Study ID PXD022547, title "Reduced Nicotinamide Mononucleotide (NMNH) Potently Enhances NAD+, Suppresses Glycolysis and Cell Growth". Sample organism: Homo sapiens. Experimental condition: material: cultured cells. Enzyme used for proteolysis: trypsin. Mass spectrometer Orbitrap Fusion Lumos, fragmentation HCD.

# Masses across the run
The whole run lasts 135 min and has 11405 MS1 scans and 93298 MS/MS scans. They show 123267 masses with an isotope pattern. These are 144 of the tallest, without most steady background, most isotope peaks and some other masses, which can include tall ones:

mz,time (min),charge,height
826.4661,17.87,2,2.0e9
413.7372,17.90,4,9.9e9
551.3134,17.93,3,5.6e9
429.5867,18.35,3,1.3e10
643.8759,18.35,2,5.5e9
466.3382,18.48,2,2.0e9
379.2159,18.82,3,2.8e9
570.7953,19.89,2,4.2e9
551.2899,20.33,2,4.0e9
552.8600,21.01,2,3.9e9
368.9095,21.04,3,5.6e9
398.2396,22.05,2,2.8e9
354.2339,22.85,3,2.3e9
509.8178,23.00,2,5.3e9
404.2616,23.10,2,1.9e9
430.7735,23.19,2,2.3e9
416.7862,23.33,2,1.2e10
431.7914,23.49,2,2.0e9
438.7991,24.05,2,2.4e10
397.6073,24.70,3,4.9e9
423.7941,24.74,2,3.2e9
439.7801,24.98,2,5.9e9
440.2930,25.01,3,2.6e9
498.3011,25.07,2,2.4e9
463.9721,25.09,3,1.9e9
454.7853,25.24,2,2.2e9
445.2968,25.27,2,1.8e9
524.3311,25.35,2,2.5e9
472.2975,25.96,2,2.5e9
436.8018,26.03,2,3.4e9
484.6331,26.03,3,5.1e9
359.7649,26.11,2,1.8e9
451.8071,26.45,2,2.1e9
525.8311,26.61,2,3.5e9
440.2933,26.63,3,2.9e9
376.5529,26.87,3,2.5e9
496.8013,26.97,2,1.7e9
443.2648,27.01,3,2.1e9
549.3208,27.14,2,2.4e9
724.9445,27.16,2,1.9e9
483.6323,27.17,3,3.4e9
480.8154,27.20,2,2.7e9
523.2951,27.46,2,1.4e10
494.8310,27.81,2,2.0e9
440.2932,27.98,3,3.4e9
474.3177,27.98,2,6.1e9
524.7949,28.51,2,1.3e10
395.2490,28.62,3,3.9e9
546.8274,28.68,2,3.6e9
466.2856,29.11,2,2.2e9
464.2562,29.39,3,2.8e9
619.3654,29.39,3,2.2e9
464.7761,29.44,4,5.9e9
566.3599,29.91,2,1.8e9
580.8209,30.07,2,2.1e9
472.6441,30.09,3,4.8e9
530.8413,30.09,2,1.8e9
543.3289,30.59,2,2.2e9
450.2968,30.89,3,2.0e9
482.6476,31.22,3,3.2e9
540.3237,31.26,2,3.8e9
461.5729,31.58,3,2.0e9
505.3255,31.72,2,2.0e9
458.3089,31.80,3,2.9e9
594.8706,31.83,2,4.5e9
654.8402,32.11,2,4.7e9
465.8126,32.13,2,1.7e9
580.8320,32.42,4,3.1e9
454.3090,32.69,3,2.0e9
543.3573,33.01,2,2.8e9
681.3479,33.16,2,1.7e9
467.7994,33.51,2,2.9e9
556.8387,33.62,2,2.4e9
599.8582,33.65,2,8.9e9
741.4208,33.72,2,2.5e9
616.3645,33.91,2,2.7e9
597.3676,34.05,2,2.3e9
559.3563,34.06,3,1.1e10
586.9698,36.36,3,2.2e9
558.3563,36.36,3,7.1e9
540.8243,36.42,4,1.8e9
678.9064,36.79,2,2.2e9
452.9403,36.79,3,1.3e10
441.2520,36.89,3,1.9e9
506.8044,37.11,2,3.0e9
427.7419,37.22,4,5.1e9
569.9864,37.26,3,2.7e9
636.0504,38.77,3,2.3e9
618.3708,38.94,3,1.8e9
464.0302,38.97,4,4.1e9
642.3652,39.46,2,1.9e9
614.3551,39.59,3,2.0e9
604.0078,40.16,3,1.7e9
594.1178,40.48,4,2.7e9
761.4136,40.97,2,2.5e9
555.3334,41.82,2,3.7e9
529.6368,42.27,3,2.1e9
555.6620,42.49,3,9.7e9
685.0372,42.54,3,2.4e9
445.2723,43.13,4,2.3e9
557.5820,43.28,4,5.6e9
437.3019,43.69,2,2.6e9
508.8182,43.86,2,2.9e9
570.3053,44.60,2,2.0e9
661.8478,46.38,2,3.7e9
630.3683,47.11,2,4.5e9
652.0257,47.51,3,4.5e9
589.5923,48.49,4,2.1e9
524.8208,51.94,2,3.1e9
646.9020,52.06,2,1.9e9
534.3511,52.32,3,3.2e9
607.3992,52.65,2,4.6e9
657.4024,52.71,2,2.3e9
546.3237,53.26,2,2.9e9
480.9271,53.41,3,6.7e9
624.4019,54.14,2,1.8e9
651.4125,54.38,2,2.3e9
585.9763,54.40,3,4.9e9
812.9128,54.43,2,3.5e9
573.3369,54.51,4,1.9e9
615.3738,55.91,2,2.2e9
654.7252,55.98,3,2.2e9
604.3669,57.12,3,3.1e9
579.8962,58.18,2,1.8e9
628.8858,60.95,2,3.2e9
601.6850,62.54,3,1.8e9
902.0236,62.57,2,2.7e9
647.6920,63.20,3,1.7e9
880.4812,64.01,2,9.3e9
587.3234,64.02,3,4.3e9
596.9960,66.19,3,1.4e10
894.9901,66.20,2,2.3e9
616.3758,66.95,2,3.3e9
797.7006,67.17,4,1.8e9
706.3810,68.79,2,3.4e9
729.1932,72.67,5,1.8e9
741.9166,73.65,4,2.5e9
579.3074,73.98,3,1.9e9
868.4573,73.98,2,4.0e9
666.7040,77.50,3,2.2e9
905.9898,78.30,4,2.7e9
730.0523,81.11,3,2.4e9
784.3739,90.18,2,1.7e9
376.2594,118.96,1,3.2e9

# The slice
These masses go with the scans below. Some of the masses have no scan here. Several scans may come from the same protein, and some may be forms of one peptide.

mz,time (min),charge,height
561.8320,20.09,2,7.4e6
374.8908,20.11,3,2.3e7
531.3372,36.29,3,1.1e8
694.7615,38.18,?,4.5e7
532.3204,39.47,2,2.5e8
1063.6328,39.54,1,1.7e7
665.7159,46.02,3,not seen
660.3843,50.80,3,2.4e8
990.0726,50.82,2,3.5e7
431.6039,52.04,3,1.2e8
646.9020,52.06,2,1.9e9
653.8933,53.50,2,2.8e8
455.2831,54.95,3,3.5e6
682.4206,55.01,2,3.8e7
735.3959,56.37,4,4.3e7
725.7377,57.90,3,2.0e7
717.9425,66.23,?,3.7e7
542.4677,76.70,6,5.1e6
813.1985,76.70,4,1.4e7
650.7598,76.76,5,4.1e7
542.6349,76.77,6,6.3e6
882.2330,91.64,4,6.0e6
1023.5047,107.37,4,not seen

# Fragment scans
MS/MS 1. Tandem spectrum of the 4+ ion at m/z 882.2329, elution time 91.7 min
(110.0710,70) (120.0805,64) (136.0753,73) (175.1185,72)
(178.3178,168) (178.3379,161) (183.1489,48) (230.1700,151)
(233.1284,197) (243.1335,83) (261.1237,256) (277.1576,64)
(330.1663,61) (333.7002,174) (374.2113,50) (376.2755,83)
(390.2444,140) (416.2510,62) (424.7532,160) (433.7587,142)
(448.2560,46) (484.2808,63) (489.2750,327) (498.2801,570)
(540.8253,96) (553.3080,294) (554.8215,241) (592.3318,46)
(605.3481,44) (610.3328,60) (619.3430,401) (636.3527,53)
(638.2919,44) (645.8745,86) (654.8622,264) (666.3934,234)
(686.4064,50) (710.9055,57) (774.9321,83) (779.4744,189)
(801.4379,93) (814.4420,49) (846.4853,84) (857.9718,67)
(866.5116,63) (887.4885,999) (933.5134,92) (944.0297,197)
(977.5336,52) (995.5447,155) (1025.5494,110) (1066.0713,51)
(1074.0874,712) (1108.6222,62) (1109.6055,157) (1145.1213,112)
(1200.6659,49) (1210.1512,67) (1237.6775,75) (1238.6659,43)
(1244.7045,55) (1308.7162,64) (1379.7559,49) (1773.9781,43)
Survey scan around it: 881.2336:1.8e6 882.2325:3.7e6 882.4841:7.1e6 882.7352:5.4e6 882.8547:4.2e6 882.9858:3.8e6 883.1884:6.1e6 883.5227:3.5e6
Ion assignments: [(175.1185, "y1"), (489.2750, "y4"), (636.3527, "y5"), (846.4853, "y7"), (933.5134, "y8"), (774.9321, "y11²⁺"), (1773.9781, "y13"), (887.4885, "y13²⁺"), (944.0297, "y14²⁺"), (1025.5494, "y15²⁺"), (1074.0874, "y16²⁺"), (1109.6055, "y17²⁺"), (1145.1213, "y18²⁺"), (416.2510, "b1"), (553.3080, "b2"), (277.1576, "b2²⁺"), (666.3934, "b3"), (333.7002, "b3²⁺"), (779.4744, "b4"), (390.2444, "b4²⁺"), (866.5116, "b5"), (433.7587, "b5²⁺"), (995.5447, "b6"), (498.2801, "b6²⁺"), (1108.6222, "b7"), (554.8215, "b7²⁺"), (1237.6775, "b8"), (619.3430, "b8²⁺"), (1308.7162, "b9"), (654.8622, "b9²⁺"), (1379.7559, "b10"), (424.7532, "b5-H2O²⁺"), (977.5336, "b6-H2O"), (610.3328, "b8-H2O²⁺"), (233.1284, "PY-CO internal"), (243.1335, "EL internal"), (261.1237, "PY internal"), (330.1663, "LSE internal"), (110.0710, "immonium H"), (120.0805, "immonium F"), (136.0753, "immonium Y"), (230.1700, "tag ion")]
Candidate peptides:
1) (tmt)-WHLLSELEAAPYLPQEEK(tmt)SPLFSVQR (prob. 99%)
Source protein: General transcription factor 3C polypeptide 2 (GTF3C2, Q8WUA4)

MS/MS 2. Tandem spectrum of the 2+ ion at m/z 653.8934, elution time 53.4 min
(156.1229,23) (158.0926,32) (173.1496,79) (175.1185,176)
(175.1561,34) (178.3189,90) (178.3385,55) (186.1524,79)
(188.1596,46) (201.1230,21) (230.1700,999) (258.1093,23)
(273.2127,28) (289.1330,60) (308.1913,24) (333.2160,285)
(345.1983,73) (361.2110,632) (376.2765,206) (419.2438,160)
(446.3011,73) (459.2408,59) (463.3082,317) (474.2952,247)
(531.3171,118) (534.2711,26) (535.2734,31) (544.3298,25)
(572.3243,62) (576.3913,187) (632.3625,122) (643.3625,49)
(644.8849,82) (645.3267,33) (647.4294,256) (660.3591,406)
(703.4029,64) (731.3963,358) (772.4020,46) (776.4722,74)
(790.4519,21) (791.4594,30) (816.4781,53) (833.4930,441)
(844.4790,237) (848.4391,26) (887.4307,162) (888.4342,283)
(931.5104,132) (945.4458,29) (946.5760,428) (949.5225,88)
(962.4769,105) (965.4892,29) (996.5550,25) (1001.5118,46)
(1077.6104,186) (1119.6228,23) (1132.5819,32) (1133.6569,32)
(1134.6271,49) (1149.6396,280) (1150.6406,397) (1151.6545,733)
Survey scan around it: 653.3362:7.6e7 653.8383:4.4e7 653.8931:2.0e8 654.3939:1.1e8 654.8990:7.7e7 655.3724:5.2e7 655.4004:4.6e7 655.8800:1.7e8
Ion assignments: [(376.2765, "y1"), (463.3082, "y2"), (576.3913, "y3"), (647.4294, "y4"), (776.4722, "y5"), (833.4930, "y6"), (946.5760, "y7"), (361.2110, "b1"), (474.2952, "b2"), (531.3171, "b3"), (660.3591, "b4"), (731.3963, "b5"), (844.4790, "b6"), (931.5104, "b7"), (333.2160, "a1"), (446.3011, "a2"), (632.3625, "a4"), (703.4029, "a5"), (644.8849, "precursor-H2O²⁺"), (201.1230, "LS internal"), (258.1093, "GEA internal"), (230.1700, "tag ion")]
Candidate peptides:
1) (tmt)-MLGEALSK(tmt) (prob. 99%)
Source protein: Prohibitin-2 (PHB2, Q99623)
Another precursor seems to contribute: (tmt)-DNLAEDIMR (2+, m/z 653.34): y1 175.1185, y3 419.2438, b2 459.2408, y4 534.2711, b3 572.3243, b4 643.3625, b5 772.4020, b6 887.4307

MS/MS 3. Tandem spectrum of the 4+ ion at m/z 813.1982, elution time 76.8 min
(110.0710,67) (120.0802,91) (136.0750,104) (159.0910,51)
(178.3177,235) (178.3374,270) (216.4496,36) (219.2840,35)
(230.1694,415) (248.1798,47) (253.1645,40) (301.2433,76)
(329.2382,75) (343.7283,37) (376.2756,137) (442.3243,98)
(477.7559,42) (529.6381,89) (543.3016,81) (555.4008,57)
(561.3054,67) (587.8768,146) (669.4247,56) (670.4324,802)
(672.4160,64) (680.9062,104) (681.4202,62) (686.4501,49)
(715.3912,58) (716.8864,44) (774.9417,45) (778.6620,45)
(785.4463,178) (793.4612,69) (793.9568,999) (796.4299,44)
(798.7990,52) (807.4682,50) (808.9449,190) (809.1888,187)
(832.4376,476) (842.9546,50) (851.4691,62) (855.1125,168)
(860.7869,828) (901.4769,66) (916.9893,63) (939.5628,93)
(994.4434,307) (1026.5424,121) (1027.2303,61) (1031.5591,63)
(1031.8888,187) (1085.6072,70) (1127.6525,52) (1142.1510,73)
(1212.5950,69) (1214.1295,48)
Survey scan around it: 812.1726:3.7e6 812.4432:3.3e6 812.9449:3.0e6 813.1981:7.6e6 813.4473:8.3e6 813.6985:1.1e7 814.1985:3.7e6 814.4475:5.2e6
Ion assignments: [(376.2756, "y1"), (686.4501, "y4"), (343.7283, "y4²⁺"), (587.8768, "y6²⁺"), (680.9062, "y8²⁺"), (793.9568, "y10²⁺"), (529.6381, "y10³⁺"), (851.4691, "y11²⁺"), (916.9893, "y12²⁺"), (860.7869, "y17³⁺"), (329.2382, "b1"), (442.3243, "b2"), (555.4008, "b3"), (670.4324, "b4"), (832.4376, "b11²⁺"), (669.4247, "y4-NH3"), (785.4463, "y10-NH3²⁺"), (842.9546, "y11-NH3²⁺"), (301.2433, "a1"), (808.9449, "precursor-NH3⁴⁺"), (136.0750, "immonium Y"), (159.0910, "immonium W"), (230.1694, "tag ion"), (809.1888, "precursor-NH3⁴⁺ iso1")]
Candidate peptides:
1) (tmt)-VLIDIREYWMDPEGEMK(tmt)PGRK(tmt) (prob. 99%)
Source protein: Activated RNA polymerase II transcriptional coactivator p15 (SUB1, P53999)

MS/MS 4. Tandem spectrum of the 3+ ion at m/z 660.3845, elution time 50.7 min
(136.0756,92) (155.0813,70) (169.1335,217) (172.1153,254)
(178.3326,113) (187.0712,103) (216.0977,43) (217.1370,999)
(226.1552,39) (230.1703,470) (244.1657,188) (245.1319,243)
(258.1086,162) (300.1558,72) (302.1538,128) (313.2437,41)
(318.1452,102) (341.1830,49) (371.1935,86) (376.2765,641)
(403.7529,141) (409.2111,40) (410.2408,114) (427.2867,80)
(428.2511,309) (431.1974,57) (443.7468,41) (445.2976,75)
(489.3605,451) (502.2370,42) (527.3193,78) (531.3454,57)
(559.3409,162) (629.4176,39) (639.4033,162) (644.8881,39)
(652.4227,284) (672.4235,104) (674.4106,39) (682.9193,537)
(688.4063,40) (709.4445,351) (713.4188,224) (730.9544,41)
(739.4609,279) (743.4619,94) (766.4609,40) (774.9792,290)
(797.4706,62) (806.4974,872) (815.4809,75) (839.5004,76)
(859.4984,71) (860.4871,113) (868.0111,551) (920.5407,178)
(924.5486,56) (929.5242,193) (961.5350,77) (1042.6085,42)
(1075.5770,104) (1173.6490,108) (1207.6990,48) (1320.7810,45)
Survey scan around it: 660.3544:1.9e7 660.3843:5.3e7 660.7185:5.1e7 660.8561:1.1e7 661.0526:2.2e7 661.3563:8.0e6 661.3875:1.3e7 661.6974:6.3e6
Ion assignments: [(376.2765, "y1"), (489.3605, "y2"), (652.4227, "y3"), (709.4445, "y4"), (806.4974, "y5"), (403.7529, "y5²⁺"), (920.5407, "y6"), (639.4033, "y7²⁺"), (682.9193, "y8²⁺"), (739.4609, "y9²⁺"), (774.9792, "y10²⁺"), (839.5004, "y11²⁺"), (868.0111, "y12²⁺"), (924.5486, "y13²⁺"), (245.1319, "b2"), (302.1538, "b3"), (431.1974, "b4"), (502.2370, "b5"), (1173.6490, "b9"), (674.4106, "y8-NH3²⁺"), (730.9544, "y9-NH3²⁺"), (766.4609, "y10-NH3²⁺"), (859.4984, "y12-NH3²⁺"), (217.1370, "a2"), (155.0813, "PG internal"), (187.0712, "GE internal"), (258.1086, "GEA internal"), (300.1558, "LGE internal"), (318.1452, "PGY internal"), (371.1935, "LGEA internal"), (427.2867, "SK(tmt)-H2O internal"), (445.2976, "SK(tmt) internal"), (559.3409, "SK(tmt)N internal"), (629.4176, "ALSK(tmt) internal"), (672.4235, "LSK(tmt)N internal"), (136.0756, "immonium Y"), (230.1703, "tag ion")]
Candidate peptides:
1) MLGEALSK(tmt)NPGYIK(tmt) (prob. 99%)
Source protein: Prohibitin-2 (PHB2, Q99623)

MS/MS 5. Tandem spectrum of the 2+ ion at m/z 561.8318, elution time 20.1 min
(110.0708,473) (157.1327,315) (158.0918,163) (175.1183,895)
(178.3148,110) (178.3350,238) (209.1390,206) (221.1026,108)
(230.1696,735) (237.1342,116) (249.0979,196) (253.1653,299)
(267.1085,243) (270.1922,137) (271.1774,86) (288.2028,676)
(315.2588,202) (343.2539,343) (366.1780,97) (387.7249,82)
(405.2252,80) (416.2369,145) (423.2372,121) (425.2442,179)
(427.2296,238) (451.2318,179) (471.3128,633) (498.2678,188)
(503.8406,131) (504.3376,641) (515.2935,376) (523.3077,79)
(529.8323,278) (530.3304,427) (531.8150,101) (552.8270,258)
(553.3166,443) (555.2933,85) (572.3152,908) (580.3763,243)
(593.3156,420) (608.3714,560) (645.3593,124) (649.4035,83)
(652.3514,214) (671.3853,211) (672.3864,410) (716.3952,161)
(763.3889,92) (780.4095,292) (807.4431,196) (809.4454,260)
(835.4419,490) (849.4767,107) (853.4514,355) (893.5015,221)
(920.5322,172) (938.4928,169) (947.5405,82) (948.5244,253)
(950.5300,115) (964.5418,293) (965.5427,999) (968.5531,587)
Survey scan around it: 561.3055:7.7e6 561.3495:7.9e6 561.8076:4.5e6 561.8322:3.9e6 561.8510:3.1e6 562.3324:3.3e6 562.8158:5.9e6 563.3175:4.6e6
Ion assignments: [(175.1183, "y1"), (515.2935, "y5"), (652.3514, "y6"), (780.4095, "y7"), (343.2539, "b1"), (471.3128, "b2"), (608.3714, "b3"), (849.4767, "b6"), (425.2442, "b6²⁺"), (158.0918, "y1-NH3"), (498.2678, "y5-NH3"), (763.3889, "y7-NH3"), (387.7249, "b5-H2O²⁺"), (416.2369, "b6-H2O²⁺"), (315.2588, "a1"), (580.3763, "a3"), (552.8270, "precursor-H2O²⁺"), (553.3166, "precursor-NH3²⁺"), (110.0708, "immonium H"), (230.1696, "tag ion")]
Candidate peptides:
1) (tmt)-LQHPSGVR (prob. 99%)
Source protein: OTU domain-containing protein 4 (OTUD4, Q01804)

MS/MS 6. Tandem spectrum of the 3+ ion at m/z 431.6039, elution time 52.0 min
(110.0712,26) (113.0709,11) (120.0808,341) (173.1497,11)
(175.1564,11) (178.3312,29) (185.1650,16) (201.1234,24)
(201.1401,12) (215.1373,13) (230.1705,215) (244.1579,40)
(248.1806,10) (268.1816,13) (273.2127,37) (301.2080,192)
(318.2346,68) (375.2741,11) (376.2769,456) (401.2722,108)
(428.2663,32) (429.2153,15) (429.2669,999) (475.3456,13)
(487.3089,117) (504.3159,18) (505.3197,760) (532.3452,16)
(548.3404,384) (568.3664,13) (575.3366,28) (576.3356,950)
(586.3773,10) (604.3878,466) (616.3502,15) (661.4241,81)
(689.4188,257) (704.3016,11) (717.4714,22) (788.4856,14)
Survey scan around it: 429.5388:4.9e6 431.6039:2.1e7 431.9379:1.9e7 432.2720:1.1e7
Ion assignments: [(376.2769, "y1"), (505.3197, "y2"), (604.3878, "y3"), (717.4714, "y4"), (301.2080, "b1"), (429.2669, "b2"), (576.3356, "b3"), (689.4188, "b4"), (788.4856, "b5"), (487.3089, "y2-H2O"), (244.1579, "y2-H2O²⁺"), (586.3773, "y3-H2O"), (273.2127, "a1"), (401.2722, "a2"), (548.3404, "a3"), (661.4241, "a4"), (120.0808, "immonium F"), (230.1705, "tag ion")]
Candidate peptides:
1) (tmt)-AQFLVEK(tmt) (prob. 99%)
Source protein: Prohibitin-2 (PHB2, Q99623)

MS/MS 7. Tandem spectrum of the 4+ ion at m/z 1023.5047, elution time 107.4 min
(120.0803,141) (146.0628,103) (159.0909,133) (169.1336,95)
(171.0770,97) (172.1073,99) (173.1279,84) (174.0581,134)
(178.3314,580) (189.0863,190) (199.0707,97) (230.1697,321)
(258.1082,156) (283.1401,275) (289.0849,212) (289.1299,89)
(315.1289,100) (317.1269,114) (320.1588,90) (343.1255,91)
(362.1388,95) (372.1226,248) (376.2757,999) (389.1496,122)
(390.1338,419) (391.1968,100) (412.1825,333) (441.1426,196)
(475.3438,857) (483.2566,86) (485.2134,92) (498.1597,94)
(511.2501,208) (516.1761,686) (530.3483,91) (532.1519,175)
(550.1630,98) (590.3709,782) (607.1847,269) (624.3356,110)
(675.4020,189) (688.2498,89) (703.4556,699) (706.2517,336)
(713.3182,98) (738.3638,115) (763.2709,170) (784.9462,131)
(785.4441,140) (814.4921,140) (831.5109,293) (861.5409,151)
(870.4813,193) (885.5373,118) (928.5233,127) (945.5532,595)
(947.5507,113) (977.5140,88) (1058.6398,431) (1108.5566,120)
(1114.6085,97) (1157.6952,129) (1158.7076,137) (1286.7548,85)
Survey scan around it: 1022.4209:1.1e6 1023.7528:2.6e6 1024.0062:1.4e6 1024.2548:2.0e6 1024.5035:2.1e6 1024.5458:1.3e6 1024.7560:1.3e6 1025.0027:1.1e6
Ion assignments: [(376.2757, "y1"), (475.3438, "y2"), (590.3709, "y3"), (703.4556, "y4"), (831.5109, "y5"), (945.5532, "y6"), (1058.6398, "y7"), (1286.7548, "y9"), (784.9462, "y12²⁺"), (174.0581, "b1"), (289.0849, "b2"), (390.1338, "b3"), (550.1630, "b4"), (607.1847, "b5"), (706.2517, "b6"), (763.2709, "b7"), (814.4921, "y5-NH3"), (928.5233, "y6-NH3"), (372.1226, "b3-H2O"), (532.1519, "b4-H2O"), (146.0628, "a1"), (362.1388, "a3"), (258.1082, "QE internal"), (283.1401, "PGQ internal"), (315.1289, "GQE internal"), (317.1269, "C(cam)GV internal"), (320.1588, "VGY internal"), (391.1968, "GYVA internal"), (412.1825, "PGQE internal"), (511.2501, "PGQEV internal"), (624.3356, "PGQEVL internal"), (230.1697, "tag ion"), (785.4441, "y12²⁺ iso1")]
Candidate peptides:
1) (ac)-MDTC(cam)GVGYVALGEAGPVGNMTVVDSPGQEVLNQLDVK(tmt) (prob. 90%)
Source protein: General transcription factor 3C polypeptide 2 (GTF3C2, Q8WUA4)

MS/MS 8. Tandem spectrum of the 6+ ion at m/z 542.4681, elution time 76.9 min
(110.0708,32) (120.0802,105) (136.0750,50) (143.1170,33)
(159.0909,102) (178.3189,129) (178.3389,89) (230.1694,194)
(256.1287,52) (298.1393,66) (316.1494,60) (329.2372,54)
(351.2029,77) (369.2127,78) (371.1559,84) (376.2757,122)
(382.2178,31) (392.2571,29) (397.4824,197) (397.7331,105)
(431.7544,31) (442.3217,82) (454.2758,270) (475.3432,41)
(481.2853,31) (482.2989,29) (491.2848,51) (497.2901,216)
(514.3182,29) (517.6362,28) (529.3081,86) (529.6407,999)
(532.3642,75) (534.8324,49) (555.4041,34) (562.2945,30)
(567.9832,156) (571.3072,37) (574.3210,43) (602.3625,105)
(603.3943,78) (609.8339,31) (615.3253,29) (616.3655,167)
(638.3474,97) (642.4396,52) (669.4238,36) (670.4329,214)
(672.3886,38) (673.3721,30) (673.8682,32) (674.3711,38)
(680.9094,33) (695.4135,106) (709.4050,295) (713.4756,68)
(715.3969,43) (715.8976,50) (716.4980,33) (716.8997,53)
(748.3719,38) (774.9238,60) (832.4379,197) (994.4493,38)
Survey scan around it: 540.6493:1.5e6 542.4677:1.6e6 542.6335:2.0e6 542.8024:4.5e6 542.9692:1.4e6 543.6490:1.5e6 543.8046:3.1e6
The same neutral mass as scan 3, in a different charge state and at about the same time. Shared peaks include that scan's b1, b2, b3, b4, b11²⁺, y1, y8²⁺ and y10³⁺.
Ion assignments: [(376.2757, "y1"), (392.2571, "y6³⁺"), (680.9094, "y8²⁺"), (454.2758, "y8³⁺"), (497.2901, "y9³⁺"), (529.6407, "y10³⁺"), (567.9832, "y11³⁺"), (329.2372, "b1"), (442.3217, "b2"), (555.4041, "b3"), (670.4329, "b4"), (534.8324, "b7²⁺"), (616.3655, "b8²⁺"), (709.4050, "b9²⁺"), (774.9238, "b10²⁺"), (832.4379, "b11²⁺"), (669.4238, "y4-NH3"), (642.4396, "a4"), (562.2945, "IREY internal"), (715.3969, "EMK(tmt)P internal"), (136.0750, "immonium Y"), (159.0909, "immonium W"), (230.1694, "tag ion")]
Candidate peptides:
1) (tmt)-VLIDIREYWMDPEGEMK(tmt)PGRK(tmt) (prob. 99%)
Source protein: Activated RNA polymerase II transcriptional coactivator p15 (SUB1, P53999)

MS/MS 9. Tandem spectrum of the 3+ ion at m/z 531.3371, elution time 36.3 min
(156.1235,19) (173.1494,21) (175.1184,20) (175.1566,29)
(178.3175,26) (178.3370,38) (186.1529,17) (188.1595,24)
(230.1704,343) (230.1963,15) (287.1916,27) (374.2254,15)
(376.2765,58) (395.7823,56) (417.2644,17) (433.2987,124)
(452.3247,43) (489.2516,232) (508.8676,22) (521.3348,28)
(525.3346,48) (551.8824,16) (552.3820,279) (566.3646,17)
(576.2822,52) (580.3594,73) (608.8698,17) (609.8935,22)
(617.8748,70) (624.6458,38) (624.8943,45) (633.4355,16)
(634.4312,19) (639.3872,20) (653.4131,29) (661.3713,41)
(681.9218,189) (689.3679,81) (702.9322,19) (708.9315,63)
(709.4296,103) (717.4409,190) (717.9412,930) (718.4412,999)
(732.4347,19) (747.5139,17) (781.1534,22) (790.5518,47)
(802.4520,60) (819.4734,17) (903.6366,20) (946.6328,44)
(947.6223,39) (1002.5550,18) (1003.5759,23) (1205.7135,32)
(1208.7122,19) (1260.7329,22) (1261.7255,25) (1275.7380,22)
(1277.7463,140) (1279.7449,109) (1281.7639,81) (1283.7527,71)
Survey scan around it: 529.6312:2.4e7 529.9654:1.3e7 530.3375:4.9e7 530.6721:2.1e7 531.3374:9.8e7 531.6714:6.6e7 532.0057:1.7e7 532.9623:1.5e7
Ion assignments: [(376.2765, "y1"), (433.2987, "y2"), (790.5518, "y3"), (395.7823, "y3²⁺"), (903.6366, "y4"), (452.3247, "y4²⁺"), (508.8676, "y5²⁺"), (552.3820, "y6²⁺"), (609.8935, "y7²⁺"), (653.4131, "y8²⁺"), (287.1916, "b1"), (374.2254, "b2"), (489.2516, "b3"), (576.2822, "b4"), (689.3679, "b5"), (802.4520, "b6"), (580.3594, "b7²⁺"), (608.8698, "b8²⁺"), (661.3713, "a5"), (525.3346, "precursor-H2O³⁺"), (230.1704, "tag ion")]
Candidate peptides:
1) (tmt)-GSDSLIK(tmt)GK(tmt) (prob. 99%)
Source protein: Prohibitin-2 (PHB2, Q99623)

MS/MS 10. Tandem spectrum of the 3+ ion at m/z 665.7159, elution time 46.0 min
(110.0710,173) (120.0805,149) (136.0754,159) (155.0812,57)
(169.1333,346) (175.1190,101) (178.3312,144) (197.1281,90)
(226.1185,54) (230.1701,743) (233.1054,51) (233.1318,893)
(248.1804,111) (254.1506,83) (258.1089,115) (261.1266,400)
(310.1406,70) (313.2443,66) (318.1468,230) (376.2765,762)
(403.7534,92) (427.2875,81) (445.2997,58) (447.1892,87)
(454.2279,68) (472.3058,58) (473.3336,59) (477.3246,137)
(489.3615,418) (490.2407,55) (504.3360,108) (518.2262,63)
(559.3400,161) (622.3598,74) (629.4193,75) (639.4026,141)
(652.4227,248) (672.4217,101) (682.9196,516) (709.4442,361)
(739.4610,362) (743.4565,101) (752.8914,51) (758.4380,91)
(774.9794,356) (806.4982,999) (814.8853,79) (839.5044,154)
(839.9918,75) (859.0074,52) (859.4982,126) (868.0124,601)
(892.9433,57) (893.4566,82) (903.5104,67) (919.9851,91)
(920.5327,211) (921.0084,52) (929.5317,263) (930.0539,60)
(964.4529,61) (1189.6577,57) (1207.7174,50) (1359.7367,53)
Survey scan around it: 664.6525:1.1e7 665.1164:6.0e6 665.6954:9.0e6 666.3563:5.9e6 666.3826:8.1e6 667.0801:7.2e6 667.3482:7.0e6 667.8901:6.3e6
Compared with scan 4, the neutral mass is about 15.99 Da heavier. Shared peaks include scan 4's y5²⁺, y6, y7²⁺, y8²⁺, y9²⁺, y10²⁺, y11²⁺ and y12²⁺. Shifted by that mass: scan 4's b2 to 261.1266, b3 to 318.1468, b4 to 447.1892, b5 to 518.2262.
Ion assignments: [(376.2765, "y1"), (489.3615, "y2"), (652.4227, "y3"), (709.4442, "y4"), (806.4982, "y5"), (403.7534, "y5²⁺"), (920.5327, "y6"), (639.4026, "y7²⁺"), (682.9196, "y8²⁺"), (739.4610, "y9²⁺"), (774.9794, "y10²⁺"), (839.5044, "y11²⁺"), (868.0124, "y12²⁺"), (261.1266, "b2"), (318.1468, "b3"), (447.1892, "b4"), (518.2262, "b5"), (903.5104, "y6-NH3"), (859.0074, "y12-H2O²⁺"), (859.4982, "y12-NH3²⁺"), (197.1281, "b2-CH4SO"), (254.1506, "b3-CH4SO"), (454.2279, "b5-CH4SO"), (233.1318, "a2"), (155.0812, "PG internal"), (258.1089, "GEA internal"), (427.2875, "SK(tmt)-H2O internal"), (445.2997, "SK(tmt) internal"), (472.3058, "K(tmt)N internal"), (559.3400, "SK(tmt)N internal"), (629.4193, "ALSK(tmt) internal"), (672.4217, "LSK(tmt)N internal"), (136.0754, "immonium Y"), (230.1701, "tag ion")]
Candidate peptides:
1) M(ox)LGEALSK(tmt)NPGYIK(tmt) (prob. 99%)
Source protein: Prohibitin-2 (PHB2, Q99623)

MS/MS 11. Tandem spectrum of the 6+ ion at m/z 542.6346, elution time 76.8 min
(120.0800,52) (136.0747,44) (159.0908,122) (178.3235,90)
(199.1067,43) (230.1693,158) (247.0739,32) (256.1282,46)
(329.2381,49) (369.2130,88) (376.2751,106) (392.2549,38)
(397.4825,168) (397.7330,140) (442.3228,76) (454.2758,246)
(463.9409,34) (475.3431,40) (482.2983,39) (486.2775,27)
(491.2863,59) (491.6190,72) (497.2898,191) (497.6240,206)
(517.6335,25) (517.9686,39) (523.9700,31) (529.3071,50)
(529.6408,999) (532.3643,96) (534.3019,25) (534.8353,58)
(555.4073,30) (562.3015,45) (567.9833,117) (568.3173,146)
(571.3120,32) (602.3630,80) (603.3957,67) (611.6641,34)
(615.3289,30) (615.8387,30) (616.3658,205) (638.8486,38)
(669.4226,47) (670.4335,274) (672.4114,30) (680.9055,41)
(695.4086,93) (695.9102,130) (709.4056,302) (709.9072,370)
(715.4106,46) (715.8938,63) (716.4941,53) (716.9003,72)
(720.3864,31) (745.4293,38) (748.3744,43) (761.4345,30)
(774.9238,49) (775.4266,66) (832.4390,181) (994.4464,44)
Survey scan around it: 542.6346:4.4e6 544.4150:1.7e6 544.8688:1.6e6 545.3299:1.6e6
Ion assignments: [(376.2751, "y1"), (392.2549, "y6³⁺"), (680.9055, "y8²⁺"), (454.2758, "y8³⁺"), (745.4293, "y9²⁺"), (497.2898, "y9³⁺"), (529.6408, "y10³⁺"), (567.9833, "y11³⁺"), (611.6641, "y12³⁺"), (329.2381, "b1"), (442.3228, "b2"), (555.4073, "b3"), (670.4335, "b4"), (534.8353, "b7²⁺"), (616.3658, "b8²⁺"), (709.4056, "b9²⁺"), (774.9238, "b10²⁺"), (832.4390, "b11²⁺"), (669.4226, "y4-NH3"), (247.0739, "MD internal"), (562.3015, "IREY internal"), (136.0747, "immonium Y"), (159.0908, "immonium W"), (230.1693, "tag ion"), (497.6240, "y9³⁺ iso1"), (568.3173, "y11³⁺ iso1"), (709.9072, "b9²⁺ iso1"), (775.4266, "b10²⁺ iso1")]
Candidate peptides:
1) (tmt)-VLIDIREYWMDPEGEMK(tmt)PGRK(tmt) at M+1 (prob. 99%)
Source protein: Activated RNA polymerase II transcriptional coactivator p15 (SUB1, P53999)

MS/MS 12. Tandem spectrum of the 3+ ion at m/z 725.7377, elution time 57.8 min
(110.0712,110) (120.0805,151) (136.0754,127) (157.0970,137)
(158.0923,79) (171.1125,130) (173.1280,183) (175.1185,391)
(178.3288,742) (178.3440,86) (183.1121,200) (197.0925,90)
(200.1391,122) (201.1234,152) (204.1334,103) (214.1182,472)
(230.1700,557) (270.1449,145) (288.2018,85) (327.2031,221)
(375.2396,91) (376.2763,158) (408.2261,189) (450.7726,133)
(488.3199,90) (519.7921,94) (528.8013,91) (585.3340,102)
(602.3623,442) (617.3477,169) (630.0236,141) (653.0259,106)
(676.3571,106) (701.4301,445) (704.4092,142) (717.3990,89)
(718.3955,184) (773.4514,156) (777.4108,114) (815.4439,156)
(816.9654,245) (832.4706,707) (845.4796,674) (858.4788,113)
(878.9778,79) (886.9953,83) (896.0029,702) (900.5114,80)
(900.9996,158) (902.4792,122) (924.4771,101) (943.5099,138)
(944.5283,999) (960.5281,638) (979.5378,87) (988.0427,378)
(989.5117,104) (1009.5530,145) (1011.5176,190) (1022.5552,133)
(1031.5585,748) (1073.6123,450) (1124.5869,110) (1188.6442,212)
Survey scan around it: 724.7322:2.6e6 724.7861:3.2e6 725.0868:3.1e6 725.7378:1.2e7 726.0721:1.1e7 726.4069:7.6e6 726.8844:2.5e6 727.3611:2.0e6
Ion assignments: [(175.1185, "y1"), (288.2018, "y2"), (488.3199, "y4"), (602.3623, "y5"), (701.4301, "y6"), (832.4706, "y7"), (960.5281, "y8"), (1073.6123, "y9"), (1188.6442, "y10"), (773.4514, "y11²⁺"), (816.9654, "y12²⁺"), (845.4796, "y13²⁺"), (896.0029, "y14²⁺"), (944.5283, "y15²⁺"), (630.0236, "y15³⁺"), (988.0427, "y16²⁺"), (1031.5585, "y17²⁺"), (201.1234, "b2"), (158.0923, "y1-NH3"), (585.3340, "y5-NH3"), (815.4439, "y7-NH3"), (408.2261, "y7-NH3²⁺"), (943.5099, "y8-NH3"), (528.8013, "y9-NH3²⁺"), (886.9953, "y14-H2O²⁺"), (979.5378, "y16-NH3²⁺"), (1022.5552, "y17-H2O²⁺"), (183.1121, "b2-H2O"), (270.1449, "b3-H2O"), (173.1280, "a2"), (214.1182, "VN internal"), (327.2031, "VNI internal"), (617.3477, "GSK(tmt)D internal"), (230.1700, "tag ion")]
Candidate peptides:
1) ISSPTGSK(tmt)DLQMVNISLR (prob. 99%)
Source protein: Prohibitin-2 (PHB2, Q99623)

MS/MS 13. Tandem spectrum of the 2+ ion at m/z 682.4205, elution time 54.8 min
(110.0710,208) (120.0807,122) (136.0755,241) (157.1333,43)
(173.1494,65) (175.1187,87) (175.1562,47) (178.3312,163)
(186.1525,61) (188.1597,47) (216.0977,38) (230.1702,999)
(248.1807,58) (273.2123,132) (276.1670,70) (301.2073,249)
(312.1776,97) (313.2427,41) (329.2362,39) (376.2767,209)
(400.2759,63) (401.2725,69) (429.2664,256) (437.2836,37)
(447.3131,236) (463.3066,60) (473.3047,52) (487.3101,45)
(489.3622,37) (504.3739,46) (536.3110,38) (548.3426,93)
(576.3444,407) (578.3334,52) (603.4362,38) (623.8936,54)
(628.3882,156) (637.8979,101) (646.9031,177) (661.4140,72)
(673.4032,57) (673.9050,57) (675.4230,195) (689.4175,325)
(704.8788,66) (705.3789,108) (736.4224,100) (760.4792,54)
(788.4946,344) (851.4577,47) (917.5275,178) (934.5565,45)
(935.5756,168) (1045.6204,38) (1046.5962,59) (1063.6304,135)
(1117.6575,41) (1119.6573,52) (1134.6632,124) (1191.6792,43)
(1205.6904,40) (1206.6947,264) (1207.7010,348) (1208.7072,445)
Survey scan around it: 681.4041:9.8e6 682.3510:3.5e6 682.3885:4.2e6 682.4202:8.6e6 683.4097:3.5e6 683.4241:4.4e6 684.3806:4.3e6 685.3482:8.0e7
Against scan 6, the neutral mass is about 71.04 Da heavier. Shared peaks include scan 6's b1, b2, b4 and b5. Moved by the same mass: that scan's y1 to 447.3131 (y2 here), y3 to 675.4230 (y4 here).
Ion assignments: [(447.3131, "y2"), (675.4230, "y4"), (935.5756, "y6"), (1063.6304, "y7"), (301.2073, "b1"), (429.2664, "b2"), (689.4175, "b4"), (788.4946, "b5"), (917.5275, "b6"), (637.8979, "b7²⁺"), (1045.6204, "y7-H2O"), (273.2123, "a1"), (401.2725, "a2"), (548.3426, "a3"), (673.9050, "precursor-NH3²⁺"), (120.0807, "immonium F"), (230.1702, "tag ion")]
Candidate peptides:
1) (tmt)-AQFLVEK(tmt)A (prob. 99%)
Source protein: Prohibitin-2 (PHB2, Q99623)

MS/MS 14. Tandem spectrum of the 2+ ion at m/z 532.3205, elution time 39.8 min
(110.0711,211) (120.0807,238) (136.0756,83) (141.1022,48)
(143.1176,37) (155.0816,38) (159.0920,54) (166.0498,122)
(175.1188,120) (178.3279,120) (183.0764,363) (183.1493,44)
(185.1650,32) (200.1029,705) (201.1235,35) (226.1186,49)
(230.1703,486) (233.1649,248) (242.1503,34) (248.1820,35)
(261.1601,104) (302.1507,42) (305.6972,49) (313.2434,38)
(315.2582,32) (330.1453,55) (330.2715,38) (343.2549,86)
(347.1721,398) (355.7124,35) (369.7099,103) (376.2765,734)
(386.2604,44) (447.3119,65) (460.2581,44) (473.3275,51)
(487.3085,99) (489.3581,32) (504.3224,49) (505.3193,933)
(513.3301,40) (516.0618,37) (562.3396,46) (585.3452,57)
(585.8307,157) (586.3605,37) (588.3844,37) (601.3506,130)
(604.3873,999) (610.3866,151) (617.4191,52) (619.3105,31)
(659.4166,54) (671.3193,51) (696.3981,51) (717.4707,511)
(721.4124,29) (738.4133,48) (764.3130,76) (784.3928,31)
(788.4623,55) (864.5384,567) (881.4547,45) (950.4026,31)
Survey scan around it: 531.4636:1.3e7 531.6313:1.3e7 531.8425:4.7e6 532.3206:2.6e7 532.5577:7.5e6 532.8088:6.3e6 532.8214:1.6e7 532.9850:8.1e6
Relative to scan 6, the neutral mass is about 229.16 Da lighter. Shared peaks include that scan's y1, y2, y3 and y4. Moved by the same mass: that scan's b2 to 200.1029, b3 to 347.1721, b4 to 460.2581.
Ion assignments: [(376.2765, "y1"), (505.3193, "y2"), (604.3873, "y3"), (717.4707, "y4"), (864.5384, "y5"), (200.1029, "b2"), (347.1721, "b3"), (460.2581, "b4"), (487.3085, "y2-H2O"), (183.0764, "b2-NH3"), (330.1453, "b3-NH3"), (233.1649, "FL-CO internal"), (261.1601, "FL internal"), (120.0807, "immonium F"), (230.1703, "tag ion")]
Candidate peptides:
1) AQFLVEK(tmt) (prob. 98%)
Source protein: Prohibitin-2 (PHB2, Q99623)

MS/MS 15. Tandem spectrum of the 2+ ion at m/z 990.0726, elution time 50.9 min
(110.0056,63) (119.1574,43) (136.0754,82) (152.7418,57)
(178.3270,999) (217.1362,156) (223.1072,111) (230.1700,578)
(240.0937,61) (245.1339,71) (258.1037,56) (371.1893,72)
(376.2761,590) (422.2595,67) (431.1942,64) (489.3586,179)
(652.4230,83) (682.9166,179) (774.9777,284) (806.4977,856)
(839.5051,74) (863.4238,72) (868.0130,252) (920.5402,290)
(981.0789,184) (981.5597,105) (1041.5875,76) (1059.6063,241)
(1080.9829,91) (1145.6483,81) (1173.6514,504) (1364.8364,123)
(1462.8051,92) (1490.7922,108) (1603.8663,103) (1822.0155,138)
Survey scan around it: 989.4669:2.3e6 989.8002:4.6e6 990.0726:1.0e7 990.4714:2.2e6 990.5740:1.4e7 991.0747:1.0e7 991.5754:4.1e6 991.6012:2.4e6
Same neutral mass as scan 4, in a different charge state and at about the same time. Recurring here: scan 4's y2, y3, y5, y6, y8²⁺, y10²⁺, y11²⁺ and y12²⁺.
Ion assignments: [(376.2761, "y1"), (489.3586, "y2"), (652.4230, "y3"), (806.4977, "y5"), (920.5402, "y6"), (1364.8364, "y8"), (682.9166, "y8²⁺"), (774.9777, "y10²⁺"), (839.5051, "y11²⁺"), (868.0130, "y12²⁺"), (245.1339, "b2"), (431.1942, "b4"), (1059.6063, "b8"), (1173.6514, "b9"), (1490.7922, "b12"), (1603.8663, "b13"), (1041.5875, "b8-H2O"), (217.1362, "a2"), (1145.6483, "a9"), (981.0789, "precursor-H2O²⁺"), (981.5597, "precursor-NH3²⁺"), (136.0754, "immonium Y"), (230.1700, "tag ion")]
Candidate peptides:
1) MLGEALSK(tmt)NPGYIK(tmt) (prob. 99%)
Source protein: Prohibitin-2 (PHB2, Q99623)

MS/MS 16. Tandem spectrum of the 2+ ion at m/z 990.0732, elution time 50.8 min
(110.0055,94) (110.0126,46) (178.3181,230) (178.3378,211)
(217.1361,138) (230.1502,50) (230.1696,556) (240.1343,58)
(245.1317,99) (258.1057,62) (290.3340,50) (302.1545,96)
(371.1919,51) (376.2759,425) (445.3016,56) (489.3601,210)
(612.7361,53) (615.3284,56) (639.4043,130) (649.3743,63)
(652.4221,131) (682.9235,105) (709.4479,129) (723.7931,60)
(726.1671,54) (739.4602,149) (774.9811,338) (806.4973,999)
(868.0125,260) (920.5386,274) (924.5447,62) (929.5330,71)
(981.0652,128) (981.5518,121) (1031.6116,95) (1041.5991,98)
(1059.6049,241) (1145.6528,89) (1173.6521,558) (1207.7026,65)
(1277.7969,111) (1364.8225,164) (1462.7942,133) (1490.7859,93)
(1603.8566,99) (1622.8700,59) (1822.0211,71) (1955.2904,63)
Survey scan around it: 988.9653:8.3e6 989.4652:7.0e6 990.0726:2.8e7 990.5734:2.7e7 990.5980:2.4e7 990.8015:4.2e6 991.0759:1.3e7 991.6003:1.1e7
The same neutral mass as scan 4, at another charge and at about the same time. Recurring here: scan 4's y5, y6, y7²⁺, y8²⁺, y9²⁺, y10²⁺, y12²⁺ and y13²⁺.
Ion assignments: [(376.2759, "y1"), (489.3601, "y2"), (652.4221, "y3"), (709.4479, "y4"), (806.4973, "y5"), (920.5386, "y6"), (1277.7969, "y7"), (639.4043, "y7²⁺"), (1364.8225, "y8"), (682.9235, "y8²⁺"), (739.4602, "y9²⁺"), (774.9811, "y10²⁺"), (868.0125, "y12²⁺"), (924.5447, "y13²⁺"), (245.1317, "b2"), (302.1545, "b3"), (1059.6049, "b8"), (1173.6521, "b9"), (1490.7859, "b12"), (1603.8566, "b13"), (1041.5991, "b8-H2O"), (217.1361, "a2"), (1031.6116, "a8"), (1145.6528, "a9"), (1462.7942, "a12"), (981.0652, "precursor-H2O²⁺"), (981.5518, "precursor-NH3²⁺"), (371.1919, "LGEA internal"), (230.1696, "tag ion")]
Candidate peptides:
1) MLGEALSK(tmt)NPGYIK(tmt) (prob. 99%)
Source protein: Prohibitin-2 (PHB2, Q99623)

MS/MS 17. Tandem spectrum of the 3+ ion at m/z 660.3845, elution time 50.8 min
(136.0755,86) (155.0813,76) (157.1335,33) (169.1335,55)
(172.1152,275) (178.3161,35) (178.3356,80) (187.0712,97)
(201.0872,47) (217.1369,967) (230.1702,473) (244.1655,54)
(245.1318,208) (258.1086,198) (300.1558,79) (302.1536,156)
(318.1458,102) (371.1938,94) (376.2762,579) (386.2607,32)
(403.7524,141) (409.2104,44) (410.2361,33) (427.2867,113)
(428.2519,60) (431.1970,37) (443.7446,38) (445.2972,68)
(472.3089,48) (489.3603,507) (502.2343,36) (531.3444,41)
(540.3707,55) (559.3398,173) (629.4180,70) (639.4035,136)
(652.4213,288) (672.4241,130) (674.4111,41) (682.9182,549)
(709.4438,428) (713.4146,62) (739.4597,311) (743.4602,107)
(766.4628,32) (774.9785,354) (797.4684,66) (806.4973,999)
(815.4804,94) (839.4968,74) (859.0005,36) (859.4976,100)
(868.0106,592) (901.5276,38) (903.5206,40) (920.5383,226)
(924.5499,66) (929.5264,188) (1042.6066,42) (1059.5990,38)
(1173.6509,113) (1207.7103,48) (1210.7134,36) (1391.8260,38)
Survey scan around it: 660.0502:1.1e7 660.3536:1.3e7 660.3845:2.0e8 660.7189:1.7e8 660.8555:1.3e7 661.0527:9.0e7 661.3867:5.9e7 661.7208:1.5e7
Same precursor as scan 4 and at about the same time. The peaks in common include that scan's y6, y7²⁺, y8²⁺, y9²⁺, y10²⁺, y11²⁺, y12²⁺ and y13²⁺.
Ion assignments: [(376.2762, "y1"), (489.3603, "y2"), (652.4213, "y3"), (709.4438, "y4"), (806.4973, "y5"), (403.7524, "y5²⁺"), (920.5383, "y6"), (639.4035, "y7²⁺"), (682.9182, "y8²⁺"), (739.4597, "y9²⁺"), (774.9785, "y10²⁺"), (839.4968, "y11²⁺"), (868.0106, "y12²⁺"), (924.5499, "y13²⁺"), (245.1318, "b2"), (302.1536, "b3"), (431.1970, "b4"), (502.2343, "b5"), (1059.5990, "b8"), (1173.6509, "b9"), (903.5206, "y6-NH3"), (674.4111, "y8-NH3²⁺"), (766.4628, "y10-NH3²⁺"), (859.0005, "y12-H2O²⁺"), (859.4976, "y12-NH3²⁺"), (217.1369, "a2"), (155.0813, "PG internal"), (187.0712, "GE internal"), (201.0872, "EA internal"), (258.1086, "GEA internal"), (300.1558, "LGE internal"), (318.1458, "PGY internal"), (371.1938, "LGEA internal"), (427.2867, "SK(tmt)-H2O internal"), (445.2972, "SK(tmt) internal"), (472.3089, "K(tmt)N internal"), (559.3398, "SK(tmt)N internal"), (629.4180, "ALSK(tmt) internal"), (672.4241, "LSK(tmt)N internal"), (136.0755, "immonium Y"), (230.1702, "tag ion")]
Candidate peptides:
1) MLGEALSK(tmt)NPGYIK(tmt) (prob. 99%)
Source protein: Prohibitin-2 (PHB2, Q99623)

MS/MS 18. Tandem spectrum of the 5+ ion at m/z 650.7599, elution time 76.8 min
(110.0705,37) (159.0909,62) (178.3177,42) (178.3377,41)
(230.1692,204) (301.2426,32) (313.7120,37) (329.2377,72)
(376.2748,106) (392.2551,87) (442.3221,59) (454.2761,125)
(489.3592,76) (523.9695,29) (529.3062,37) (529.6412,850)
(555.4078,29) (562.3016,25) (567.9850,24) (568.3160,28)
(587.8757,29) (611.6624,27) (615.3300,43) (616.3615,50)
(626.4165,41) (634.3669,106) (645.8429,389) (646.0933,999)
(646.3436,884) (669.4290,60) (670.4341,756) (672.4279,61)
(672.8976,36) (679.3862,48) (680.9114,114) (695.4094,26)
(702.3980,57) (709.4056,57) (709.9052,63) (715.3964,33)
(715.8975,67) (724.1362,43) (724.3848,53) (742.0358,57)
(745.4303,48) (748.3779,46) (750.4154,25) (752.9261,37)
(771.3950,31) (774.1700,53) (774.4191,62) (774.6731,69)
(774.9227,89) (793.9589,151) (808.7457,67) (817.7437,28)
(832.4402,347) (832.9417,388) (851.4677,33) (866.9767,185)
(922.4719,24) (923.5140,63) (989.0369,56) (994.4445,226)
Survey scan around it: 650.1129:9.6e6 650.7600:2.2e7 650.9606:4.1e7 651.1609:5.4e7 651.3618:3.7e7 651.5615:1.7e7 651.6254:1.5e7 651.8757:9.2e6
The same neutral mass as scan 3, at another charge and at about the same time. The peaks in common include scan 3's b4, b11²⁺, y1, y6²⁺, y8²⁺, y10²⁺, y10³⁺ and y11²⁺.
Ion assignments: [(376.2748, "y1"), (587.8757, "y6²⁺"), (392.2551, "y6³⁺"), (680.9114, "y8²⁺"), (454.2761, "y8³⁺"), (745.4303, "y9²⁺"), (793.9589, "y10²⁺"), (529.6412, "y10³⁺"), (851.4677, "y11²⁺"), (567.9850, "y11³⁺"), (611.6624, "y12³⁺"), (329.2377, "b1"), (442.3221, "b2"), (555.4078, "b3"), (670.4341, "b4"), (616.3615, "b8²⁺"), (709.4056, "b9²⁺"), (774.9227, "b10²⁺"), (832.4402, "b11²⁺"), (669.4290, "y4-NH3"), (301.2426, "a1"), (562.3016, "IREY internal"), (715.3964, "EMK(tmt)P internal"), (159.0909, "immonium W"), (230.1692, "tag ion"), (568.3160, "y11³⁺ iso1"), (709.9052, "b9²⁺ iso1"), (832.9417, "b11²⁺ iso1")]
Candidate peptides:
1) (tmt)-VLIDIREYWMDPEGEMK(tmt)PGRK(tmt) (prob. 99%)
Source protein: Activated RNA polymerase II transcriptional coactivator p15 (SUB1, P53999)

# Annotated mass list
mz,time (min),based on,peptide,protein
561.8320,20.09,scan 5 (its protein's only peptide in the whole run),(tmt)-LQHPSGVR,OTUD4 (rests on one peptide)
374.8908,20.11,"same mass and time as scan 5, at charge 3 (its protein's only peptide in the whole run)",(tmt)-LQHPSGVR,OTUD4 (rests on one peptide)
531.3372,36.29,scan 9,(tmt)-GSDSLIK(tmt)GK(tmt),PHB2
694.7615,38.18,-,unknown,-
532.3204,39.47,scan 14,AQFLVEK(tmt),PHB2
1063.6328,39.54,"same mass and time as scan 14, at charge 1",AQFLVEK(tmt),PHB2
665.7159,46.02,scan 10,M(ox)LGEALSK(tmt)NPGYIK(tmt),PHB2
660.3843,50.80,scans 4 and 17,MLGEALSK(tmt)NPGYIK(tmt),PHB2
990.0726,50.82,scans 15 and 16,MLGEALSK(tmt)NPGYIK(tmt),PHB2
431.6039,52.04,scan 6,(tmt)-AQFLVEK(tmt),PHB2
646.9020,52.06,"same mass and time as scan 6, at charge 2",(tmt)-AQFLVEK(tmt),PHB2
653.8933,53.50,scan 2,(tmt)-MLGEALSK(tmt),PHB2
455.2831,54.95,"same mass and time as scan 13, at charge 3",(tmt)-AQFLVEK(tmt)A,PHB2
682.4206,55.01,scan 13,(tmt)-AQFLVEK(tmt)A,PHB2
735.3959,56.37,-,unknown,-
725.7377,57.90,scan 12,ISSPTGSK(tmt)DLQMVNISLR,PHB2
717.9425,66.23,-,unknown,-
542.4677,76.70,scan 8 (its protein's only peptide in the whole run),(tmt)-VLIDIREYWMDPEGEMK(tmt)PGRK(tmt),SUB1 (rests on one peptide)
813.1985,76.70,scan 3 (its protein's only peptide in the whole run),(tmt)-VLIDIREYWMDPEGEMK(tmt)PGRK(tmt),SUB1 (rests on one peptide)
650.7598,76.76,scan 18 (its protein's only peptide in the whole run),(tmt)-VLIDIREYWMDPEGEMK(tmt)PGRK(tmt),SUB1 (rests on one peptide)
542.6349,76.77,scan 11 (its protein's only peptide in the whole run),(tmt)-VLIDIREYWMDPEGEMK(tmt)PGRK(tmt) at M+1,SUB1 (rests on one peptide)
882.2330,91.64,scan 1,(tmt)-WHLLSELEAAPYLPQEEK(tmt)SPLFSVQR,GTF3C2
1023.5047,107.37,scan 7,(ac)-MDTC(cam)GVGYVALGEAGPVGNMTVVDSPGQEVLNQLDVK(tmt),GTF3C2

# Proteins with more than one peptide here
- Scans 1 and 7: 2 peptides of General transcription factor 3C polypeptide 2 (GTF3C2, Q8WUA4). These scans cover residues 1-37 and 337-362 of its 911 residues.
- Scans 2, 4, 6, 9, 10, 12, 13, 14, 15, 16 and 17: 6 peptides of Prohibitin-2 (PHB2, Q99623). These scans cover residues 90-107, 210-217, 237-250 and 290-298 of its 299 residues.